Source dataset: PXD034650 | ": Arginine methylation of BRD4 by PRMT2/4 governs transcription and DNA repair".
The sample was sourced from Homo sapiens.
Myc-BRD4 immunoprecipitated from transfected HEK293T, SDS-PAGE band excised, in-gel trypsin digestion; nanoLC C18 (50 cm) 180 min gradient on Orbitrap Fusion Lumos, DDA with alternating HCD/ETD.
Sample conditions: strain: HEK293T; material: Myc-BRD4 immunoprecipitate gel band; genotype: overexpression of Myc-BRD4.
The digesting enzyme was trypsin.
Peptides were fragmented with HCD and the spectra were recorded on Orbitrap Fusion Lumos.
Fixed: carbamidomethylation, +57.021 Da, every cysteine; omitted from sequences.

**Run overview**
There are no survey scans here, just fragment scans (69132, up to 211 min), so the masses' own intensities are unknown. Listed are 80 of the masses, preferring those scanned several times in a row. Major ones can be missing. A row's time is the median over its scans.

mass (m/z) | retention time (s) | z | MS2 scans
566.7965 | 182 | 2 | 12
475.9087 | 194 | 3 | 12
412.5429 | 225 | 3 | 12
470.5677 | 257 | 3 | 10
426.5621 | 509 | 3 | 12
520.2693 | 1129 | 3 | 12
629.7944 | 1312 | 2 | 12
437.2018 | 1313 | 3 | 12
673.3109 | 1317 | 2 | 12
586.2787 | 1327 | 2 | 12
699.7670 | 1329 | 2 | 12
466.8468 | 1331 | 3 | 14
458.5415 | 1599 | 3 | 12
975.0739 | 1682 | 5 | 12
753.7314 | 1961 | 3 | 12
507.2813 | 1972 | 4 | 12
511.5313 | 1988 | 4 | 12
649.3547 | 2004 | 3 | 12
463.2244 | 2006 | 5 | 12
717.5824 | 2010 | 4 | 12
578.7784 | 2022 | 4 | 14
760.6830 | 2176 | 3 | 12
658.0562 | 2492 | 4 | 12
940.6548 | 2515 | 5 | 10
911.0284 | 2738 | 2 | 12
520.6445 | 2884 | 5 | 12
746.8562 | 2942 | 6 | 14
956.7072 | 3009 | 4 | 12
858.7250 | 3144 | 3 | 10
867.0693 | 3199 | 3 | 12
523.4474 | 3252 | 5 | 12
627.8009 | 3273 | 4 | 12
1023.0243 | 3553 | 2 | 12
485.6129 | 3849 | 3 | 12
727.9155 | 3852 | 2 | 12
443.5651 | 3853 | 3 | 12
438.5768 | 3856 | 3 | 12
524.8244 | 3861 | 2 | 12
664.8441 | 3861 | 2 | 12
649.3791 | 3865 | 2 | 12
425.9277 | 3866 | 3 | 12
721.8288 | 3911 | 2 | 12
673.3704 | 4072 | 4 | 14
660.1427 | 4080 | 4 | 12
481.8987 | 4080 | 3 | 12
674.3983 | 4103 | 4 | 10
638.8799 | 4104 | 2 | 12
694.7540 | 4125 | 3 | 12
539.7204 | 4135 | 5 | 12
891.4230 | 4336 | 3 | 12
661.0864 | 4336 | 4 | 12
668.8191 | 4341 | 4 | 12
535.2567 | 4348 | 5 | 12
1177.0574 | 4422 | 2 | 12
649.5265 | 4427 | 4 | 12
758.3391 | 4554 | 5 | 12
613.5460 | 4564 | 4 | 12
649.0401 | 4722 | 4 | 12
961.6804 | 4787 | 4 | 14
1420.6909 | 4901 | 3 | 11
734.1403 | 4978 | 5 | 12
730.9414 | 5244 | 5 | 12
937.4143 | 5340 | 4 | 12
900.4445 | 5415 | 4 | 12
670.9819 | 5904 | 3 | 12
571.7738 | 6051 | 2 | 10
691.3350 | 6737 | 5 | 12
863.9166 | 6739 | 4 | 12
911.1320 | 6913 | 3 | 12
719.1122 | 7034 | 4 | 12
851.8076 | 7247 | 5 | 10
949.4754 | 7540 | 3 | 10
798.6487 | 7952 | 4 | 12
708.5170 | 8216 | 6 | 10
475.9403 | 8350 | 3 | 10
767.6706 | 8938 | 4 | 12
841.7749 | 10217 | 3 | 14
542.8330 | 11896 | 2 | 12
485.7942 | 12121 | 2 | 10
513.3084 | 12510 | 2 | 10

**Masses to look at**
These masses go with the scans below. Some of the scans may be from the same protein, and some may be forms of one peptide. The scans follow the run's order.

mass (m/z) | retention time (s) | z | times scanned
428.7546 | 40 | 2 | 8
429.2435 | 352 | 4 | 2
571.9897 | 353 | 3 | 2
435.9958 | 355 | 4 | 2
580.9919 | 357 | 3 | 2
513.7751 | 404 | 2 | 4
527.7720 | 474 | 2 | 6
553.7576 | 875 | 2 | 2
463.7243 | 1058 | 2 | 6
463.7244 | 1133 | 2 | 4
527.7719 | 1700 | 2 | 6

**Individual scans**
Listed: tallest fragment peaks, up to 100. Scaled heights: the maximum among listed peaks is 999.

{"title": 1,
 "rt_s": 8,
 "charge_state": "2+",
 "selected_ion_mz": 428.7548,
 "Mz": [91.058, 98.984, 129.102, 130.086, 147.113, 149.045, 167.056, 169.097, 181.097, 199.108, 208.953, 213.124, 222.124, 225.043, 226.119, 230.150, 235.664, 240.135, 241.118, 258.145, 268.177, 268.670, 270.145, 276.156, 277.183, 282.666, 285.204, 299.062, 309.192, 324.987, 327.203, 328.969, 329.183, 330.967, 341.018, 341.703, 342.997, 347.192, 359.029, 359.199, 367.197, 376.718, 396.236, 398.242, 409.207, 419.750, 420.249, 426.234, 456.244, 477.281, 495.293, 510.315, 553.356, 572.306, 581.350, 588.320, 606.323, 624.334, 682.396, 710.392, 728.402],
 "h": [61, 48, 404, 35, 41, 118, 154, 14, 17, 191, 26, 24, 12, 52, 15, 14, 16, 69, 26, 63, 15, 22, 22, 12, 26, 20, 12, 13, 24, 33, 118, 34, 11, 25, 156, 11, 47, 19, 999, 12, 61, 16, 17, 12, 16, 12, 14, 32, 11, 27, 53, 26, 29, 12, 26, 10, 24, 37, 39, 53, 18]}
Best candidate: RKPQAEK [90%]
Protein: Bromodomain-containing protein 4 (BRD4, O60885)
Labelled peaks: 129.102 (y1-H2O), 258.145 (y2-H2O), 710.392 (b6), 147.113 (y1), 682.396 (y6-H2O), 130.086 (y1-NH3), 553.356 (a5), 510.315 (b4), 581.350 (b5), 282.666 (b5-NH3^2+), 347.192 (y3), 268.177 (b2-NH3), 572.306 (y5), 419.750 (p-H2O^2+), 276.156 (y2), 285.204 (b2), 329.183 (y3-H2O), 341.703 (y6-H2O^2+)

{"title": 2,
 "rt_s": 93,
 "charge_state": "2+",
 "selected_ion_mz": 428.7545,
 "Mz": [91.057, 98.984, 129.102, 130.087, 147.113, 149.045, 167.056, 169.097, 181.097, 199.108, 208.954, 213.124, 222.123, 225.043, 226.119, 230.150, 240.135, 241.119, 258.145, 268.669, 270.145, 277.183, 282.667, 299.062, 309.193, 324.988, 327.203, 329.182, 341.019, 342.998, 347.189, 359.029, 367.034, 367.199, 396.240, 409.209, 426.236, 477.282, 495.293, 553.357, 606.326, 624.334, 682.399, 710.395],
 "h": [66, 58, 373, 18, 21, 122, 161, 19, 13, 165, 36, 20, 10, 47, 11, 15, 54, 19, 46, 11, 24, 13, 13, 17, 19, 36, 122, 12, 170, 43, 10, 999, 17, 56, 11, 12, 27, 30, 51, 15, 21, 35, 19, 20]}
The same precursor as scan 1. Shared peaks include scan 1's b6, y1 and y3.
Best candidate: RKPQAEK [65%] or other [35%]
Protein: Bromodomain-containing protein 4 (BRD4, O60885), if the peptide is right
Labelled peaks: 129.102 (y1-H2O), 258.145 (y2-H2O), 147.113 (y1), 710.395 (b6), 682.399 (y6-H2O), 130.087 (y1-NH3), 282.667 (b5-NH3^2+), 329.182 (y3-H2O), 347.189 (y3)

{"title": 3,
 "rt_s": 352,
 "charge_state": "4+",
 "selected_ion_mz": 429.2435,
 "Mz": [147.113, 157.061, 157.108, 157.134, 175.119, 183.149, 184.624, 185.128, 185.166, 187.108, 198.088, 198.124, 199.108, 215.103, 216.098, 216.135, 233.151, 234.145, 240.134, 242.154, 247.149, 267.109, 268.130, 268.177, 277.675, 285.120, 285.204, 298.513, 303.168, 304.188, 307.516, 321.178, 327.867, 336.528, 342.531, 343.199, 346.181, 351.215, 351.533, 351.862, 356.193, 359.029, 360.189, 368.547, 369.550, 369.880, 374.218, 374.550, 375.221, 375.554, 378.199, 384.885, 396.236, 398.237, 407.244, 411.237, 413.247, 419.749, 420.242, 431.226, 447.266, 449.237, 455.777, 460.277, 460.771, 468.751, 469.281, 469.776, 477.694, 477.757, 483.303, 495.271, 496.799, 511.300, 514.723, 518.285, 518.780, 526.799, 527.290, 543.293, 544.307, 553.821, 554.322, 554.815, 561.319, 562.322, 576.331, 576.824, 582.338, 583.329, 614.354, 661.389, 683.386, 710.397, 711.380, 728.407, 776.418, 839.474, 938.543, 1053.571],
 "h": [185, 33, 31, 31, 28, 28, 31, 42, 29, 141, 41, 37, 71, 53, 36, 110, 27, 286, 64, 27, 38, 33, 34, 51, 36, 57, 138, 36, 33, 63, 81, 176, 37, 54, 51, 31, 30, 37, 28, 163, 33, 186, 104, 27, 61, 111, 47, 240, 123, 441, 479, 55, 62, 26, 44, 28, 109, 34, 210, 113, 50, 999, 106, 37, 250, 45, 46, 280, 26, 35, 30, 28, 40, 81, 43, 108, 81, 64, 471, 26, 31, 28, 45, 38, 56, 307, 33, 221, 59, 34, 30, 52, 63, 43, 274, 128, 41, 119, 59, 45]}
Best candidate: RKPQ[+0.9840]AEKVDVIAGSSK [98%]
Protein: Bromodomain-containing protein 4 (BRD4, O60885)
Labelled peaks: 449.237 (y5), 378.199 (y4), 527.290 (b9^2+), 562.322 (y6), 234.145 (y2), 469.776 (b8^2+), 711.380 (b6), 460.771 (b8-H2O^2+), 576.824 (b10^2+), 420.242 (b7^2+), 147.113 (y1), 321.178 (y3), 351.862 (b9^3+), 187.108 (internal VD-CO), 285.204 (b2), 839.474 (b7), 431.226 (y5-H2O), 216.135 (y2-H2O), 518.285 (b9-H2O^2+), 360.189 (y4-H2O), 511.300 (b4), 518.780 (b9-NH3^2+), 683.386 (a6), 582.338 (b5), 938.543 (b8), 384.885 (b10^3+), 215.103 (internal VD), 661.389 (y7), 268.177 (b2-NH3), 1053.571 (b9), 185.128 (internal IA), 198.088 (internal AGS-H2O), 776.418 (y8), 247.149 (b4-H2O^2+), 216.098 (internal AGS), 356.193 (b6^2+), 303.168 (y3-H2O), 343.199 (internal KVD), 157.134 (internal IA-CO), 544.307 (y6-H2O), 483.303 (a4), 411.237 (b7-H2O^2+)

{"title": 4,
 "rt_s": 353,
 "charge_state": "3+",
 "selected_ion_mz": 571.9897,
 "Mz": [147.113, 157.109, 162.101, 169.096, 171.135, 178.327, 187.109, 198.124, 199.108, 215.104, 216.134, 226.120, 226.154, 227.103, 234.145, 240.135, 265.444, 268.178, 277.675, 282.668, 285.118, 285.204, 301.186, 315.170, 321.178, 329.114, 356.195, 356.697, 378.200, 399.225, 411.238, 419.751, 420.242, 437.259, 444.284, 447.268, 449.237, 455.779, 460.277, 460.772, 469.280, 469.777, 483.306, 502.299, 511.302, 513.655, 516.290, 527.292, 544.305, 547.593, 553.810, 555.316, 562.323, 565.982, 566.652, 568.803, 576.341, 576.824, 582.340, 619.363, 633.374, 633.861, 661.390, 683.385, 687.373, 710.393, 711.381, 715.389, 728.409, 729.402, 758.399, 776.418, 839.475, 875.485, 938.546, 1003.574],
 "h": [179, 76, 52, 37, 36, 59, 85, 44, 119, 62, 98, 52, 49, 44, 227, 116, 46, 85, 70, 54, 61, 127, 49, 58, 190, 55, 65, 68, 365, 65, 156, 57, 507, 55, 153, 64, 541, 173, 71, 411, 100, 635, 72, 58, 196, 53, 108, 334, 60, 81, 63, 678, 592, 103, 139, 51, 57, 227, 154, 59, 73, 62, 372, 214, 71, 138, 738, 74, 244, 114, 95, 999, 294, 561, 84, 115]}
The same neutral mass as scan 3, at another charge and at about the same time. Shared peaks include that scan's y1, y2, y3, y4, y5, y6, y7 and y8.
Best candidate: RKPQ[+0.9840]AEKVDVIAGSSK [98%]
Protein: Bromodomain-containing protein 4 (BRD4, O60885)
Labelled peaks: 776.418 (y8), 711.381 (b6), 469.777 (b8^2+), 562.323 (y6), 875.485 (y9), 449.237 (y5), 420.242 (b7^2+), 460.772 (b8-H2O^2+), 661.390 (y7), 378.200 (y4), 527.292 (b9^2+), 839.475 (b7), 234.145 (y2), 576.824 (b10^2+), 683.385 (a6), 511.302 (b4), 321.178 (y3), 147.113 (y1), 411.238 (b7-H2O^2+), 582.340 (b5), 285.204 (b2), 199.108 (internal PQ[+0.9840]-CO), 1003.574 (y10), 565.982 (p-H2O^3+), 216.134 (y2-H2O), 758.399 (y8-H2O), 268.178 (b2-NH3), 187.109 (internal VD-CO), 938.546 (b8), 715.389 (y14^2+), 633.374 (b11^2+), 483.306 (a4), 356.195 (b6^2+), 399.225 (internal DVIA), 215.104 (internal VD), 544.305 (y6-H2O), 502.299 (y10^2+), 282.668 (b5-H2O^2+), 226.154 (internal KP), 227.103 (internal PQ[+0.9840])

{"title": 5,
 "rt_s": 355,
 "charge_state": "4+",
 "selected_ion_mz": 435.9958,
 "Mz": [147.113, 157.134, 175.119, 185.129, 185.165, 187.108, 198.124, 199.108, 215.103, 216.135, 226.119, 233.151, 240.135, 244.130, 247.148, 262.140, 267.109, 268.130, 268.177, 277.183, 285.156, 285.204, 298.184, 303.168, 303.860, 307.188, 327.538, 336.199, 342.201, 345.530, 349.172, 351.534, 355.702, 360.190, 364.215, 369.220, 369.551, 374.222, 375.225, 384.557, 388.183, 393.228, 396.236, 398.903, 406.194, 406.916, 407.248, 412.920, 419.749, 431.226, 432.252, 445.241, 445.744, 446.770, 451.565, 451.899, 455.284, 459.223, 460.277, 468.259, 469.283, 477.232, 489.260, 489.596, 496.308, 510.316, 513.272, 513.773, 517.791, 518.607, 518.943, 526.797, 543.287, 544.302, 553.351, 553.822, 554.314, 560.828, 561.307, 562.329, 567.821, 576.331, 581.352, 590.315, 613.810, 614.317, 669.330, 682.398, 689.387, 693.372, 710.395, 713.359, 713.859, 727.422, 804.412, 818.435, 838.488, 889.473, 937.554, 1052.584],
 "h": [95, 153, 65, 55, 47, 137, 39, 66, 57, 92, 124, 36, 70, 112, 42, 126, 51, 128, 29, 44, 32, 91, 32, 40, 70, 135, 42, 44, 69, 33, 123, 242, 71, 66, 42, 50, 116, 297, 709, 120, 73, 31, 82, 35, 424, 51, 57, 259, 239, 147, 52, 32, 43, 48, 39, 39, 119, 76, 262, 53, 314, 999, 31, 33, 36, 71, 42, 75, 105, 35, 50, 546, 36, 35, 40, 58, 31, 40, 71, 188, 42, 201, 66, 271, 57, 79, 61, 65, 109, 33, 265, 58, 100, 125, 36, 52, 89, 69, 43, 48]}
Compared with scan 1, this peptide measures about 884.46 Da heavier. Shared peaks include scan 1's b2, b4, b5, b6 and y1.
Best candidate: RKPQAEKVDVIAGSS[+27.9949]K [85%] or other [15%]
Protein: Bromodomain-containing protein 4 (BRD4, O60885)
Labelled peaks: 477.232 (y5), 526.797 (b9^2+), 406.194 (y4), 469.283 (b8^2+), 590.315 (y6), 710.395 (b6), 460.277 (b8-H2O^2+), 351.534 (b9^3+), 419.749 (b7^2+), 576.331 (b10^2+), 157.134 (internal IA-CO), 187.108 (internal VD-CO), 262.140 (y2), 226.119 (internal PQ), 349.172 (y3), 384.557 (b10^3+), 244.130 (y2-H2O), 689.387 (y7), 517.791 (b9-H2O^2+), 147.113 (y1), 285.204 (b2), 838.488 (b7), 459.223 (y5-H2O), 388.183 (y4-H2O), 355.702 (b6^2+), 510.316 (b4), 581.352 (b5), 682.398 (a6), 215.103 (internal VD), 185.129 (internal IA), 1052.584 (b9), 937.554 (b8), 247.148 (b4-NH3^2+), 567.821 (b10-NH3^2+), 198.124 (internal PQ-CO), 804.412 (y8), 693.372 (b6-NH3), 268.177 (b2-NH3)

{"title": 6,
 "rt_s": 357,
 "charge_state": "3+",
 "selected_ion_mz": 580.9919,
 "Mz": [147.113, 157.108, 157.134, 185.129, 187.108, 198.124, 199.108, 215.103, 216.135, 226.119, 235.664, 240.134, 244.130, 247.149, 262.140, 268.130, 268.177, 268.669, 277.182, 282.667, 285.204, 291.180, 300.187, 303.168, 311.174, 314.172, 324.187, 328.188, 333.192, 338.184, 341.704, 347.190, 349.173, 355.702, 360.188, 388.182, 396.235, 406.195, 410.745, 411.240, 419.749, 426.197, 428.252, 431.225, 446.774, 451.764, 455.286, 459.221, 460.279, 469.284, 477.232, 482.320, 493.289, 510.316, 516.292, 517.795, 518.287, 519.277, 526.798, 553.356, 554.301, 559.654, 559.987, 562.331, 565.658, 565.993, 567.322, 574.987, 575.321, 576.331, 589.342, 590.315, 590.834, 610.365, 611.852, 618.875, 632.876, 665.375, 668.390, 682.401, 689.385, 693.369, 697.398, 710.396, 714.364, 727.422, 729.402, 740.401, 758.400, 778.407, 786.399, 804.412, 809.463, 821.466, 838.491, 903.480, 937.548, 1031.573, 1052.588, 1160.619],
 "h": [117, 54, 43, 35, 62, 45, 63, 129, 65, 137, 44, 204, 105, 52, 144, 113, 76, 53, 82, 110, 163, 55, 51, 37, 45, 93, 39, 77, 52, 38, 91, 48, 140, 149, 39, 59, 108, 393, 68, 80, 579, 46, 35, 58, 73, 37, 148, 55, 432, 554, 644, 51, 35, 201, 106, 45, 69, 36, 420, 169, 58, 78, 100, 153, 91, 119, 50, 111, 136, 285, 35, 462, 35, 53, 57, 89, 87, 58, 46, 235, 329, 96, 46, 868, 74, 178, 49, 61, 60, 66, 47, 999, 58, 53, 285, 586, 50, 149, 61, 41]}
The same neutral mass as scan 5, at another charge and at about the same time. Recurring here: scan 5's y1, y2, y3, y4, y5, y6, y7 and y8.
Best candidate: RKPQAEKVDVIAGSS[+27.9949]K [85%] or other [15%]
Protein: Bromodomain-containing protein 4 (BRD4, O60885)
Labelled peaks: 804.412 (y8), 710.396 (b6), 477.232 (y5), 903.480 (y9), 419.749 (b7^2+), 469.284 (b8^2+), 590.315 (y6), 460.279 (b8-H2O^2+), 526.798 (b9^2+), 406.195 (y4), 689.385 (y7), 576.331 (b10^2+), 838.491 (b7), 682.401 (a6), 510.316 (b4), 285.204 (b2), 355.702 (b6^2+), 1031.573 (y10), 262.140 (y2), 349.173 (y3), 226.119 (internal PQ), 575.321 (p-NH3^3+), 215.103 (internal VD), 147.113 (y1), 574.987 (p-H2O^3+), 282.667 (b5-NH3^2+), 516.292 (y10^2+), 244.130 (y2-H2O), 693.369 (b6-NH3), 314.172 (internal VDV), 632.876 (b11^2+), 411.240 (b7-NH3^2+), 328.188 (internal DVI), 268.177 (b2-NH3), 518.287 (b9-NH3^2+), 410.745 (b7-H2O^2+), 187.108 (internal VD-CO), 1052.588 (b9), 388.182 (y4-H2O), 291.180 (b5^2+), 459.221 (y5-H2O), 821.466 (b7-NH3), 247.149 (b4-NH3^2+), 482.320 (a4), 567.322 (b10-H2O^2+), 347.190 (b6-NH3^2+), 786.399 (y8-H2O), 668.390 (b12^2+), 426.197 (internal PQAE), 198.124 (internal PQ-CO), 517.795 (b9-H2O^2+), 157.134 (internal IA-CO), 1160.619 (y11), 428.252 (internal AEKV), 493.289 (b4-NH3), 185.129 (internal IA)

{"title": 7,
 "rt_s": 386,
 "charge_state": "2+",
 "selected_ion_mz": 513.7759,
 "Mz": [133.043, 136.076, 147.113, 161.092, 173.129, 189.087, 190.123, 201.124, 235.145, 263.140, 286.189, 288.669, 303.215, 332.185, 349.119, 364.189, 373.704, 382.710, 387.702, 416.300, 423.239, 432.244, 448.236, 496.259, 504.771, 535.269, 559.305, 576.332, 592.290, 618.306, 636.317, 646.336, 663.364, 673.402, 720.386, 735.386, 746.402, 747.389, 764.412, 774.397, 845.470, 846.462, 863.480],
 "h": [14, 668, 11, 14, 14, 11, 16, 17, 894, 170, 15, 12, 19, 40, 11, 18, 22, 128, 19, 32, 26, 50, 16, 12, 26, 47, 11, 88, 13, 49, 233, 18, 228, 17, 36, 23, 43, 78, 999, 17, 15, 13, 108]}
Best candidate: YVTSCLRK [99%]
Protein: Bromodomain-containing protein 4 (BRD4, O60885)
Labelled peaks: 764.412 (y6), 235.145 (a2), 136.076 (immonium Y), 663.364 (y5), 263.140 (b2), 382.710 (y6^2+), 863.480 (y7), 576.332 (y4), 747.389 (y6-NH3), 432.244 (y7^2+), 746.402 (y6-H2O), 332.185 (y5^2+), 416.300 (y3), 423.239 (y7-H2O^2+), 504.771 (p-H2O^2+), 373.704 (y6-H2O^2+), 303.215 (y2), 364.189 (b3), 646.336 (y5-NH3), 201.124 (internal VT), 286.189 (y2-NH3), 845.470 (y7-H2O), 133.043 (immonium C(cam)), 161.092 (internal TS-CO), 173.129 (internal VT-CO), 846.462 (y7-NH3), 288.669 (y4^2+), 559.305 (y4-NH3), 189.087 (internal TS), 147.113 (y1), 349.119 (internal TSC)

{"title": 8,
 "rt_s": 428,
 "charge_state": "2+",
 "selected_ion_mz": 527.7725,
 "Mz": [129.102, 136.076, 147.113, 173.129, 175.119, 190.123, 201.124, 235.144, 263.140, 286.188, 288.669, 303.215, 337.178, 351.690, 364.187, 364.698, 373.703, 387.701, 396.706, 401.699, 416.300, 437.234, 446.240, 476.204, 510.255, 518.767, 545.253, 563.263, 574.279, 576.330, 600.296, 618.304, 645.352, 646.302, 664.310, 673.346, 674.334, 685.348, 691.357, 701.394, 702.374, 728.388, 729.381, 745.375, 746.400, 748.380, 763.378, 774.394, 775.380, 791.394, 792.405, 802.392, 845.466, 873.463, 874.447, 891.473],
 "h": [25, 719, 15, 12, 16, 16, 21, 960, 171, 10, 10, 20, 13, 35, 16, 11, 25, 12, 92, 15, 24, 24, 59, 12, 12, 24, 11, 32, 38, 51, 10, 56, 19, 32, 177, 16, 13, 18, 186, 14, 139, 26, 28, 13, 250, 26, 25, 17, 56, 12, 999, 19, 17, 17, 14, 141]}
Compared with scan 7, this peptide measures about 27.99 Da heavier. The peaks in common include scan 7's b2, b3, y1, y2, y3, y4 and y4^2+. Shifted by that mass, divided by the ion's charge: scan 7's y5 to 691.357, y6 to 792.405, y6^2+ to 396.706, y7 to 891.473, y7^2+ to 446.240.
Best candidate: YVTS[+27.9949]CLRK [90%]
Protein: Bromodomain-containing protein 4 (BRD4, O60885)
Labelled peaks: 792.405 (y6), 235.144 (a2), 136.076 (immonium Y), 691.357 (y5), 263.140 (b2), 891.473 (y7), 396.706 (y6^2+), 446.240 (y7^2+), 775.380 (y6-NH3), 576.330 (y4), 129.102 (y1-H2O), 416.300 (y3), 518.767 (p-H2O^2+), 437.234 (y7-H2O^2+), 201.124 (internal VT), 303.215 (y2), 774.394 (y6-H2O), 873.463 (y7-H2O), 673.346 (y5-H2O), 364.187 (b3), 147.113 (y1), 874.447 (y7-NH3), 337.178 (y5-H2O^2+), 674.334 (y5-NH3), 173.129 (internal VT-CO), 387.701 (y6-H2O^2+), 545.253 (internal S[+27.9949]CLR), 286.188 (y2-NH3), 288.669 (y4^2+)

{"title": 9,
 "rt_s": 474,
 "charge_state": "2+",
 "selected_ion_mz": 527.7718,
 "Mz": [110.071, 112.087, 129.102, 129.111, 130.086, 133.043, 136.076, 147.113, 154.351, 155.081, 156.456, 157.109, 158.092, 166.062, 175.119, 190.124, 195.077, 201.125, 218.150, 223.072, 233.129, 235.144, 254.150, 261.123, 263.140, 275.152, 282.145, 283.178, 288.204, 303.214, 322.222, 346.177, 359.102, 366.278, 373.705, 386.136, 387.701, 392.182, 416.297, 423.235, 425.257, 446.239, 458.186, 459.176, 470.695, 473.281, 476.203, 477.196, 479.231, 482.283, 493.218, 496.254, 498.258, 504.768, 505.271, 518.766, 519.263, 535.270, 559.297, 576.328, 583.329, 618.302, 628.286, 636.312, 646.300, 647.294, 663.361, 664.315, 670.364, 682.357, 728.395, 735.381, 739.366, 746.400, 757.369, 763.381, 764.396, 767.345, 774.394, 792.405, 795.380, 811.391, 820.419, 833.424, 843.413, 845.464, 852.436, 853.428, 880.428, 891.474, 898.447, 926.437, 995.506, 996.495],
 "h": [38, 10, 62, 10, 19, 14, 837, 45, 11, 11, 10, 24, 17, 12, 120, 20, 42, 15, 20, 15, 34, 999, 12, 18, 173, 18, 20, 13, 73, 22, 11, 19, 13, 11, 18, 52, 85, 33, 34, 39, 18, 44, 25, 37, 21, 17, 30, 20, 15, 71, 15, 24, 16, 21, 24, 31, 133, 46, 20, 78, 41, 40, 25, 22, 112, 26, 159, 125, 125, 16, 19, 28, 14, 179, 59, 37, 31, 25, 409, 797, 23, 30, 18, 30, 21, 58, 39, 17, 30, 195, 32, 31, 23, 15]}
The same precursor as scan 8. A modification may sit on another residue here, which would move the fragments between the two sites. Shared peaks include that scan's b2, y1, y2, y3, y4, y6, y7 and y7^2+.
Best candidate: YVT[+27.9949]SCLRK [90%]
Protein: Bromodomain-containing protein 4 (BRD4, O60885)
Labelled peaks: 235.144 (a2), 136.076 (immonium Y), 792.405 (y6), 774.394 (y6-H2O), 891.474 (y7), 263.140 (b2), 663.361 (y5), 519.263 (p-NH3^2+), 387.701 (y6-H2O^2+), 576.328 (y4), 129.102 (y1-H2O), 147.113 (y1), 446.239 (y7^2+), 416.297 (y3), 392.182 (b3), 518.766 (p-H2O^2+), 303.214 (y2), 559.297 (y4-NH3), 130.086 (y1-NH3), 133.043 (immonium C(cam)), 112.087 (immonium R-NH3)

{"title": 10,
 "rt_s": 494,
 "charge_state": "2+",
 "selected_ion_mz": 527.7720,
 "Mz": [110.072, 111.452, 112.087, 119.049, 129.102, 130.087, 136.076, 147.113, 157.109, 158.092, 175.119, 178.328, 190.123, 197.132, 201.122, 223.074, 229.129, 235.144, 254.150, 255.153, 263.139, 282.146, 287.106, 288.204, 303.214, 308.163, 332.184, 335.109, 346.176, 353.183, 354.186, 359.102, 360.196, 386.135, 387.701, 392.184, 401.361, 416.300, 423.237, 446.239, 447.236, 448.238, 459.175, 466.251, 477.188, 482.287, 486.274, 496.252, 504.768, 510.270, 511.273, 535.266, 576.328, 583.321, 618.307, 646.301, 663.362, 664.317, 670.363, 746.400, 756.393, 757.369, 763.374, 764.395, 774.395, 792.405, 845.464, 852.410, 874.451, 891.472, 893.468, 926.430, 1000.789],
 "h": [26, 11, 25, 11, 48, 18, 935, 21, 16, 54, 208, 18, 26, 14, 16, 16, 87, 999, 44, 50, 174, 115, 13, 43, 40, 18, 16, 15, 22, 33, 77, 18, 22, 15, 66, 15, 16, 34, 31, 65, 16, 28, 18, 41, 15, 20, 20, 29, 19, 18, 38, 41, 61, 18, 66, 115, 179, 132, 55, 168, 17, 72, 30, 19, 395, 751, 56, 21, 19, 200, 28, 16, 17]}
The same precursor as scan 9 and at about the same time. Shared peaks include scan 9's y1, y2, y3, y4, y5, y6, y7 and y7^2+.
Best candidate: YVT[+27.9949]SCLRK [90%]
Protein: Bromodomain-containing protein 4 (BRD4, O60885)
Labelled peaks: 235.144 (a2), 136.076 (immonium Y), 792.405 (y6), 774.395 (y6-H2O), 891.472 (y7), 663.362 (y5), 263.139 (b2), 387.701 (y6-H2O^2+), 446.239 (y7^2+), 576.328 (y4), 129.102 (y1-H2O), 303.214 (y2), 416.300 (y3), 112.087 (immonium R-NH3), 147.113 (y1), 874.451 (y7-NH3), 130.087 (y1-NH3), 332.184 (y5^2+), 392.184 (b3)

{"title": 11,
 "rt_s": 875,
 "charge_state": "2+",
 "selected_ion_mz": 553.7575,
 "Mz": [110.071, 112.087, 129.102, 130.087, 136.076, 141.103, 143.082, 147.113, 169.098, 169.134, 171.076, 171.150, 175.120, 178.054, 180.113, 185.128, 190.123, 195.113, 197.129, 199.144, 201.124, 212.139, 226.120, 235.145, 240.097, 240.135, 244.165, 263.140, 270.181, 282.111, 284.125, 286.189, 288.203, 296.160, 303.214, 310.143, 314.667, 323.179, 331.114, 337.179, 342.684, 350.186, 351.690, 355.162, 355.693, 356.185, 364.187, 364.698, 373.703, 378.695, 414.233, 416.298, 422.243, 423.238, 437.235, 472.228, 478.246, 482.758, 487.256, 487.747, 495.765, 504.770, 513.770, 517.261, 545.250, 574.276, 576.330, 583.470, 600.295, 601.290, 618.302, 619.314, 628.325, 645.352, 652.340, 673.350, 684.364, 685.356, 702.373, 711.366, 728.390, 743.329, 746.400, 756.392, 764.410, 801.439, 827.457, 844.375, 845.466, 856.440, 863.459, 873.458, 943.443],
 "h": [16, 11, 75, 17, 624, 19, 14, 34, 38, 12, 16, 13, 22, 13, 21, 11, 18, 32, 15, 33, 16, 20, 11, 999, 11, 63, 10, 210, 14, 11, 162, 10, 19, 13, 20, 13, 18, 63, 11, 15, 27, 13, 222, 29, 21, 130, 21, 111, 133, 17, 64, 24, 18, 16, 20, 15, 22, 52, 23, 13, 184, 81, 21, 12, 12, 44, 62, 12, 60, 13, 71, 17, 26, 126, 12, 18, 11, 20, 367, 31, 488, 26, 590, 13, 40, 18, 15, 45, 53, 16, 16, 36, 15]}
Relative to scan 7, the neutral mass is about 79.96 Da heavier. Shared peaks include that scan's b2, b3, y1, y2, y3 and y4. Shifted by that mass, divided by the ion's charge: that scan's y5 to 743.329, y6 to 844.375, y7 to 943.443, y7^2+ to 472.228.
Best candidate: YVTS[+79.9663]CLRK [99%]
Protein: Bromodomain-containing protein 4 (BRD4, O60885)
Labelled peaks: 235.145 (a2), 136.076 (immonium Y), 746.400 (y6-H3PO4), 263.140 (b2), 373.703 (y6-H3PO4^2+), 645.352 (y5-H3PO4), 504.770 (p-H3PO4^2+), 129.102 (y1-H2O), 323.179 (y5-H3PO4^2+), 576.330 (y4), 845.466 (y7-H3PO4), 844.375 (y6), 147.113 (y1), 743.329 (y5), 416.298 (y3), 364.187 (b3), 303.214 (y2), 130.087 (y1-NH3), 201.124 (internal VT), 423.238 (y7-H3PO4^2+), 472.228 (y7^2+), 943.443 (y7), 112.087 (immonium R-NH3), 286.189 (y2-NH3)

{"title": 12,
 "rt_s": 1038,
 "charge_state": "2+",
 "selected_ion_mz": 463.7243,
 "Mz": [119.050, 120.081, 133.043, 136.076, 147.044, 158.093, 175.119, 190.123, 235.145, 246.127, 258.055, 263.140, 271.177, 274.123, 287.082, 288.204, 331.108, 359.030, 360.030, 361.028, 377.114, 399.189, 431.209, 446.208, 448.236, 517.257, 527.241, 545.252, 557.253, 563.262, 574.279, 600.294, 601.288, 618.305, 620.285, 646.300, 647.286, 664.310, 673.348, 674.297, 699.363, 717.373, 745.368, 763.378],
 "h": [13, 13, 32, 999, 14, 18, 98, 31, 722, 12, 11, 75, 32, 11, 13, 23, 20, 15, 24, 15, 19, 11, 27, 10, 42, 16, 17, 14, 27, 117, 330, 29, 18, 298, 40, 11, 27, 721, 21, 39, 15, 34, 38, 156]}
Relative to scan 9, this peptide measures about 128.09 Da lighter. Shared peaks include that scan's b2. Shifted by that mass: scan 9's y2 to 175.119 (y1 here), y3 to 288.204 (y2 here), y4 to 448.236 (y3 here), y6 to 664.310 (y5 here), y7 to 763.378 (y6 here).
Best candidate: YVTS[+27.9949]CLR [90%]
Protein: Bromodomain-containing protein 4 (BRD4, O60885)
Labelled peaks: 136.076 (immonium Y), 235.145 (a2), 664.310 (y5), 763.378 (y6), 563.262 (y4), 175.119 (y1), 263.140 (b2), 448.236 (y3), 745.368 (y6-H2O), 133.043 (immonium C(cam)), 271.177 (y2-NH3), 431.209 (y3-NH3), 647.286 (y5-NH3), 288.204 (y2), 377.114 (internal TS[+27.9949]C), 158.093 (y1-NH3), 545.252 (y4-H2O), 246.127 (internal CL-CO), 274.123 (internal CL), 646.300 (y5-H2O)

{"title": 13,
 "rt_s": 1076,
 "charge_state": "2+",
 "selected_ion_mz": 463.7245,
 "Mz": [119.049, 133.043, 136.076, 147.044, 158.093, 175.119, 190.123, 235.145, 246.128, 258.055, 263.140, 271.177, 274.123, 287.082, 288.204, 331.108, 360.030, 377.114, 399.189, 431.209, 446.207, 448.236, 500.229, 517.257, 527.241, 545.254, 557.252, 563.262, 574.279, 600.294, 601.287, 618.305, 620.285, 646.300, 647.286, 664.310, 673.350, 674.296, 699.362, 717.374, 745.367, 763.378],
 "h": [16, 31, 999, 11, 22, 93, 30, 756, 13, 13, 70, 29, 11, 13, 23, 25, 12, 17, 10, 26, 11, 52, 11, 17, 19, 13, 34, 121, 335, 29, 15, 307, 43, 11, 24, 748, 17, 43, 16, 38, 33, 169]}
Same precursor as scan 12. Recurring here: scan 12's b2, y1, y2, y3, y4, y5 and y6.
Best candidate: YVTS[+27.9949]CLR [90%]
Protein: Bromodomain-containing protein 4 (BRD4, O60885)
Labelled peaks: 136.076 (immonium Y), 235.145 (a2), 664.310 (y5), 763.378 (y6), 563.262 (y4), 175.119 (y1), 263.140 (b2), 448.236 (y3), 745.367 (y6-H2O), 133.043 (immonium C(cam)), 271.177 (y2-NH3), 431.209 (y3-NH3), 647.286 (y5-NH3), 288.204 (y2), 158.093 (y1-NH3), 377.114 (internal TS[+27.9949]C), 545.254 (y4-H2O), 246.128 (internal CL-CO), 274.123 (internal CL), 646.300 (y5-H2O)

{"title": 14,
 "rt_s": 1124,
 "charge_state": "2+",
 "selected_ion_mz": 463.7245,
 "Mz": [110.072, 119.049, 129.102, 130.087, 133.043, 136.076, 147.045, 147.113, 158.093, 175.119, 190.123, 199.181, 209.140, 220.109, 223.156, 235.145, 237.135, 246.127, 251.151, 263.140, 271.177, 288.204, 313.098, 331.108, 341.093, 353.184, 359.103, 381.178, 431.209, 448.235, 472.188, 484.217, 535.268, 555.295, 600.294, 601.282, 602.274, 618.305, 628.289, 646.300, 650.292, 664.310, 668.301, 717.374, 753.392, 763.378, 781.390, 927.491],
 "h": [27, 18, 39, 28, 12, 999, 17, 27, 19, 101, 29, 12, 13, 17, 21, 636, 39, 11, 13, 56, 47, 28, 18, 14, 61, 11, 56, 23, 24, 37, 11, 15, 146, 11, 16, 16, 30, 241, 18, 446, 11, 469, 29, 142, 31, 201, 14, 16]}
Same precursor as scan 13. A modification may sit on another residue here, which would move the fragments between the two sites. Shared peaks include scan 13's b2, y1, y2, y3, y5 and y6.
Best candidate: YVT[+27.9949]SCLR [90%]
Protein: Bromodomain-containing protein 4 (BRD4, O60885)
Labelled peaks: 136.076 (immonium Y), 235.145 (a2), 664.310 (y5), 646.300 (y5-H2O), 763.378 (y6), 535.268 (y4), 175.119 (y1), 263.140 (b2), 271.177 (y2-NH3), 448.235 (y3), 288.204 (y2), 431.209 (y3-NH3), 158.093 (y1-NH3), 133.043 (immonium C(cam))

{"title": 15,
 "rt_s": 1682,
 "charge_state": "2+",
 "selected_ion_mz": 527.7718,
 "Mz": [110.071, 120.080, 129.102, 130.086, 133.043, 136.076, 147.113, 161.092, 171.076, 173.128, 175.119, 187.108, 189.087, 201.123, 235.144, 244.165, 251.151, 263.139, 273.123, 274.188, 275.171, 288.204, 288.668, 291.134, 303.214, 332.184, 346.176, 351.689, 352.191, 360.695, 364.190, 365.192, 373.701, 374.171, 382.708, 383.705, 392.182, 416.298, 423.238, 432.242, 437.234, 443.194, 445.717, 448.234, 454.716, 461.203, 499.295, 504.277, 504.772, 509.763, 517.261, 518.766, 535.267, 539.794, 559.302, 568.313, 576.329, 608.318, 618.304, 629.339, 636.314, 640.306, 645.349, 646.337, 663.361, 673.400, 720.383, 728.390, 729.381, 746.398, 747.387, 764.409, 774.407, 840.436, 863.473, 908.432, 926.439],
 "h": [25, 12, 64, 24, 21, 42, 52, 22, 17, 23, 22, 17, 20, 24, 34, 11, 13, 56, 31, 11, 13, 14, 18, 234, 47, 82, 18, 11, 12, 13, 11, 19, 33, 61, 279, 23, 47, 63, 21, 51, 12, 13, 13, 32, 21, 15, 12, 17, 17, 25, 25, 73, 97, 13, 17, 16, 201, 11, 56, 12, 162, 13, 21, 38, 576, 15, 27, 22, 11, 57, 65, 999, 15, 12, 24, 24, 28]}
Same precursor as scan 9, but 20 min later. A modification may sit on another residue here, which would move the fragments between the two sites. Shared peaks include that scan's b3, y1, y2, y3, y4 and y5.
Best candidate: [+27.9949]-YVTSCLRK [85%] or other [15%]
Protein: Bromodomain-containing protein 4 (BRD4, O60885)
Labelled peaks: 764.409 (y6), 663.361 (y5), 382.708 (y6^2+), 291.134 (b2), 576.329 (y4), 332.184 (y5^2+), 518.766 (p-H2O^2+), 747.387 (y6-NH3), 129.102 (y1-H2O), 416.298 (y3), 374.171 (b3-H2O), 746.398 (y6-H2O), 263.139 (a2), 147.113 (y1), 432.242 (y7^2+), 303.214 (y2), 392.182 (b3), 136.076 (immonium Y), 646.337 (y5-NH3), 373.701 (y6-H2O^2+), 273.123 (b2-H2O), 130.086 (y1-NH3), 863.473 (y7), 908.432 (b7), 201.123 (internal VT), 173.128 (internal VT-CO), 161.092 (internal TS-CO), 133.043 (immonium C(cam)), 454.716 (b7^2+), 645.349 (y5-H2O), 423.238 (y7-H2O^2+), 189.087 (internal TS), 288.668 (y4^2+), 171.076 (internal TS-H2O), 559.302 (y4-NH3), 461.203 (b4-H2O), 445.717 (b7-H2O^2+), 364.190 (a3)

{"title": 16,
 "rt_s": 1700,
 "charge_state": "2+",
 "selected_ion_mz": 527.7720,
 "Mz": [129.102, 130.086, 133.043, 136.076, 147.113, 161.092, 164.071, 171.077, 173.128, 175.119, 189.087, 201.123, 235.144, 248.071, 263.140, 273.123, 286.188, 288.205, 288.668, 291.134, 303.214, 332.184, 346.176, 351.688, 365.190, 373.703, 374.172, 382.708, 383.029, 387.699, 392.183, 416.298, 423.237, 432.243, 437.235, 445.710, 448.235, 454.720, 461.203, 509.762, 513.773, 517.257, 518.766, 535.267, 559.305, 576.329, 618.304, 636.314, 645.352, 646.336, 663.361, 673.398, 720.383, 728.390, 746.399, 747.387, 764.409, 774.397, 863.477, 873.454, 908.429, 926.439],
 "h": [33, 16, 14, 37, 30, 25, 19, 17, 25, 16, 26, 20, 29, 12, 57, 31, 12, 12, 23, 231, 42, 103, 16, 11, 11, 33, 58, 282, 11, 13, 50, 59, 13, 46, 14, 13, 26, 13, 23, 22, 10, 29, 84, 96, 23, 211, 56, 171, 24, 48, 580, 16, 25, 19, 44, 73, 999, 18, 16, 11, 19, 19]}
Same precursor as scan 10, but 20 min later. A modification may sit on another residue here, which would move the fragments between the two sites. Shared peaks include that scan's b3, y1, y2, y3, y4, y5 and y5^2+.
Best candidate: [+27.9949]-YVTSCLRK [85%] or other [15%]
Protein: Bromodomain-containing protein 4 (BRD4, O60885)
Labelled peaks: 764.409 (y6), 663.361 (y5), 382.708 (y6^2+), 291.134 (b2), 576.329 (y4), 332.184 (y5^2+), 518.766 (p-H2O^2+), 747.387 (y6-NH3), 416.298 (y3), 374.172 (b3-H2O), 263.140 (a2), 392.183 (b3), 646.336 (y5-NH3), 432.243 (y7^2+), 746.399 (y6-H2O), 303.214 (y2), 136.076 (immonium Y), 373.703 (y6-H2O^2+), 129.102 (y1-H2O), 273.123 (b2-H2O), 147.113 (y1), 517.257 (internal SCLR), 189.087 (internal TS), 161.092 (internal TS-CO), 173.128 (internal VT-CO), 645.352 (y5-H2O), 288.668 (y4^2+), 559.305 (y4-NH3), 461.203 (b4-H2O), 201.123 (internal VT), 908.429 (b7), 164.071 (a1), 171.077 (internal TS-H2O), 863.477 (y7), 130.086 (y1-NH3), 133.043 (immonium C(cam)), 423.237 (y7-H2O^2+), 445.710 (b7-H2O^2+), 454.720 (b7^2+), 248.071 (internal SC), 286.188 (y2-NH3)

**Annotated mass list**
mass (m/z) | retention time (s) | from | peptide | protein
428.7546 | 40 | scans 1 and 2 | RKPQAEK | BRD4
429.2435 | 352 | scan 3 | RKPQ[+0.9840]AEKVDVIAGSSK | BRD4
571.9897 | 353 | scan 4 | RKPQ[+0.9840]AEKVDVIAGSSK | BRD4
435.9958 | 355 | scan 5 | RKPQAEKVDVIAGSS[+27.9949]K | BRD4
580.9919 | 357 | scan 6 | RKPQAEKVDVIAGSS[+27.9949]K | BRD4
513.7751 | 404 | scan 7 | YVTSCLRK | BRD4
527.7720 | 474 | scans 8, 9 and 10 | YVTS[+27.9949]CLRK | BRD4
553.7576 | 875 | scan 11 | YVTS[+79.9663]CLRK | BRD4
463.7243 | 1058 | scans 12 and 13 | YVTS[+27.9949]CLR | BRD4
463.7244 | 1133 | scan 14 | YVT[+27.9949]SCLR | BRD4
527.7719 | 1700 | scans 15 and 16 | [+27.9949]-YVTSCLRK | BRD4

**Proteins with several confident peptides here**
- Scans 1, 3, 4, 5, 6, 7, 8, 9, 10, 11, 12, 13, 14, 15 and 16: 4 peptides of Bromodomain-containing protein 4 (BRD4, O60885). These scans cover residues 670-677 and 679-694 of its 1362 residues. Scan 2 may belong here too.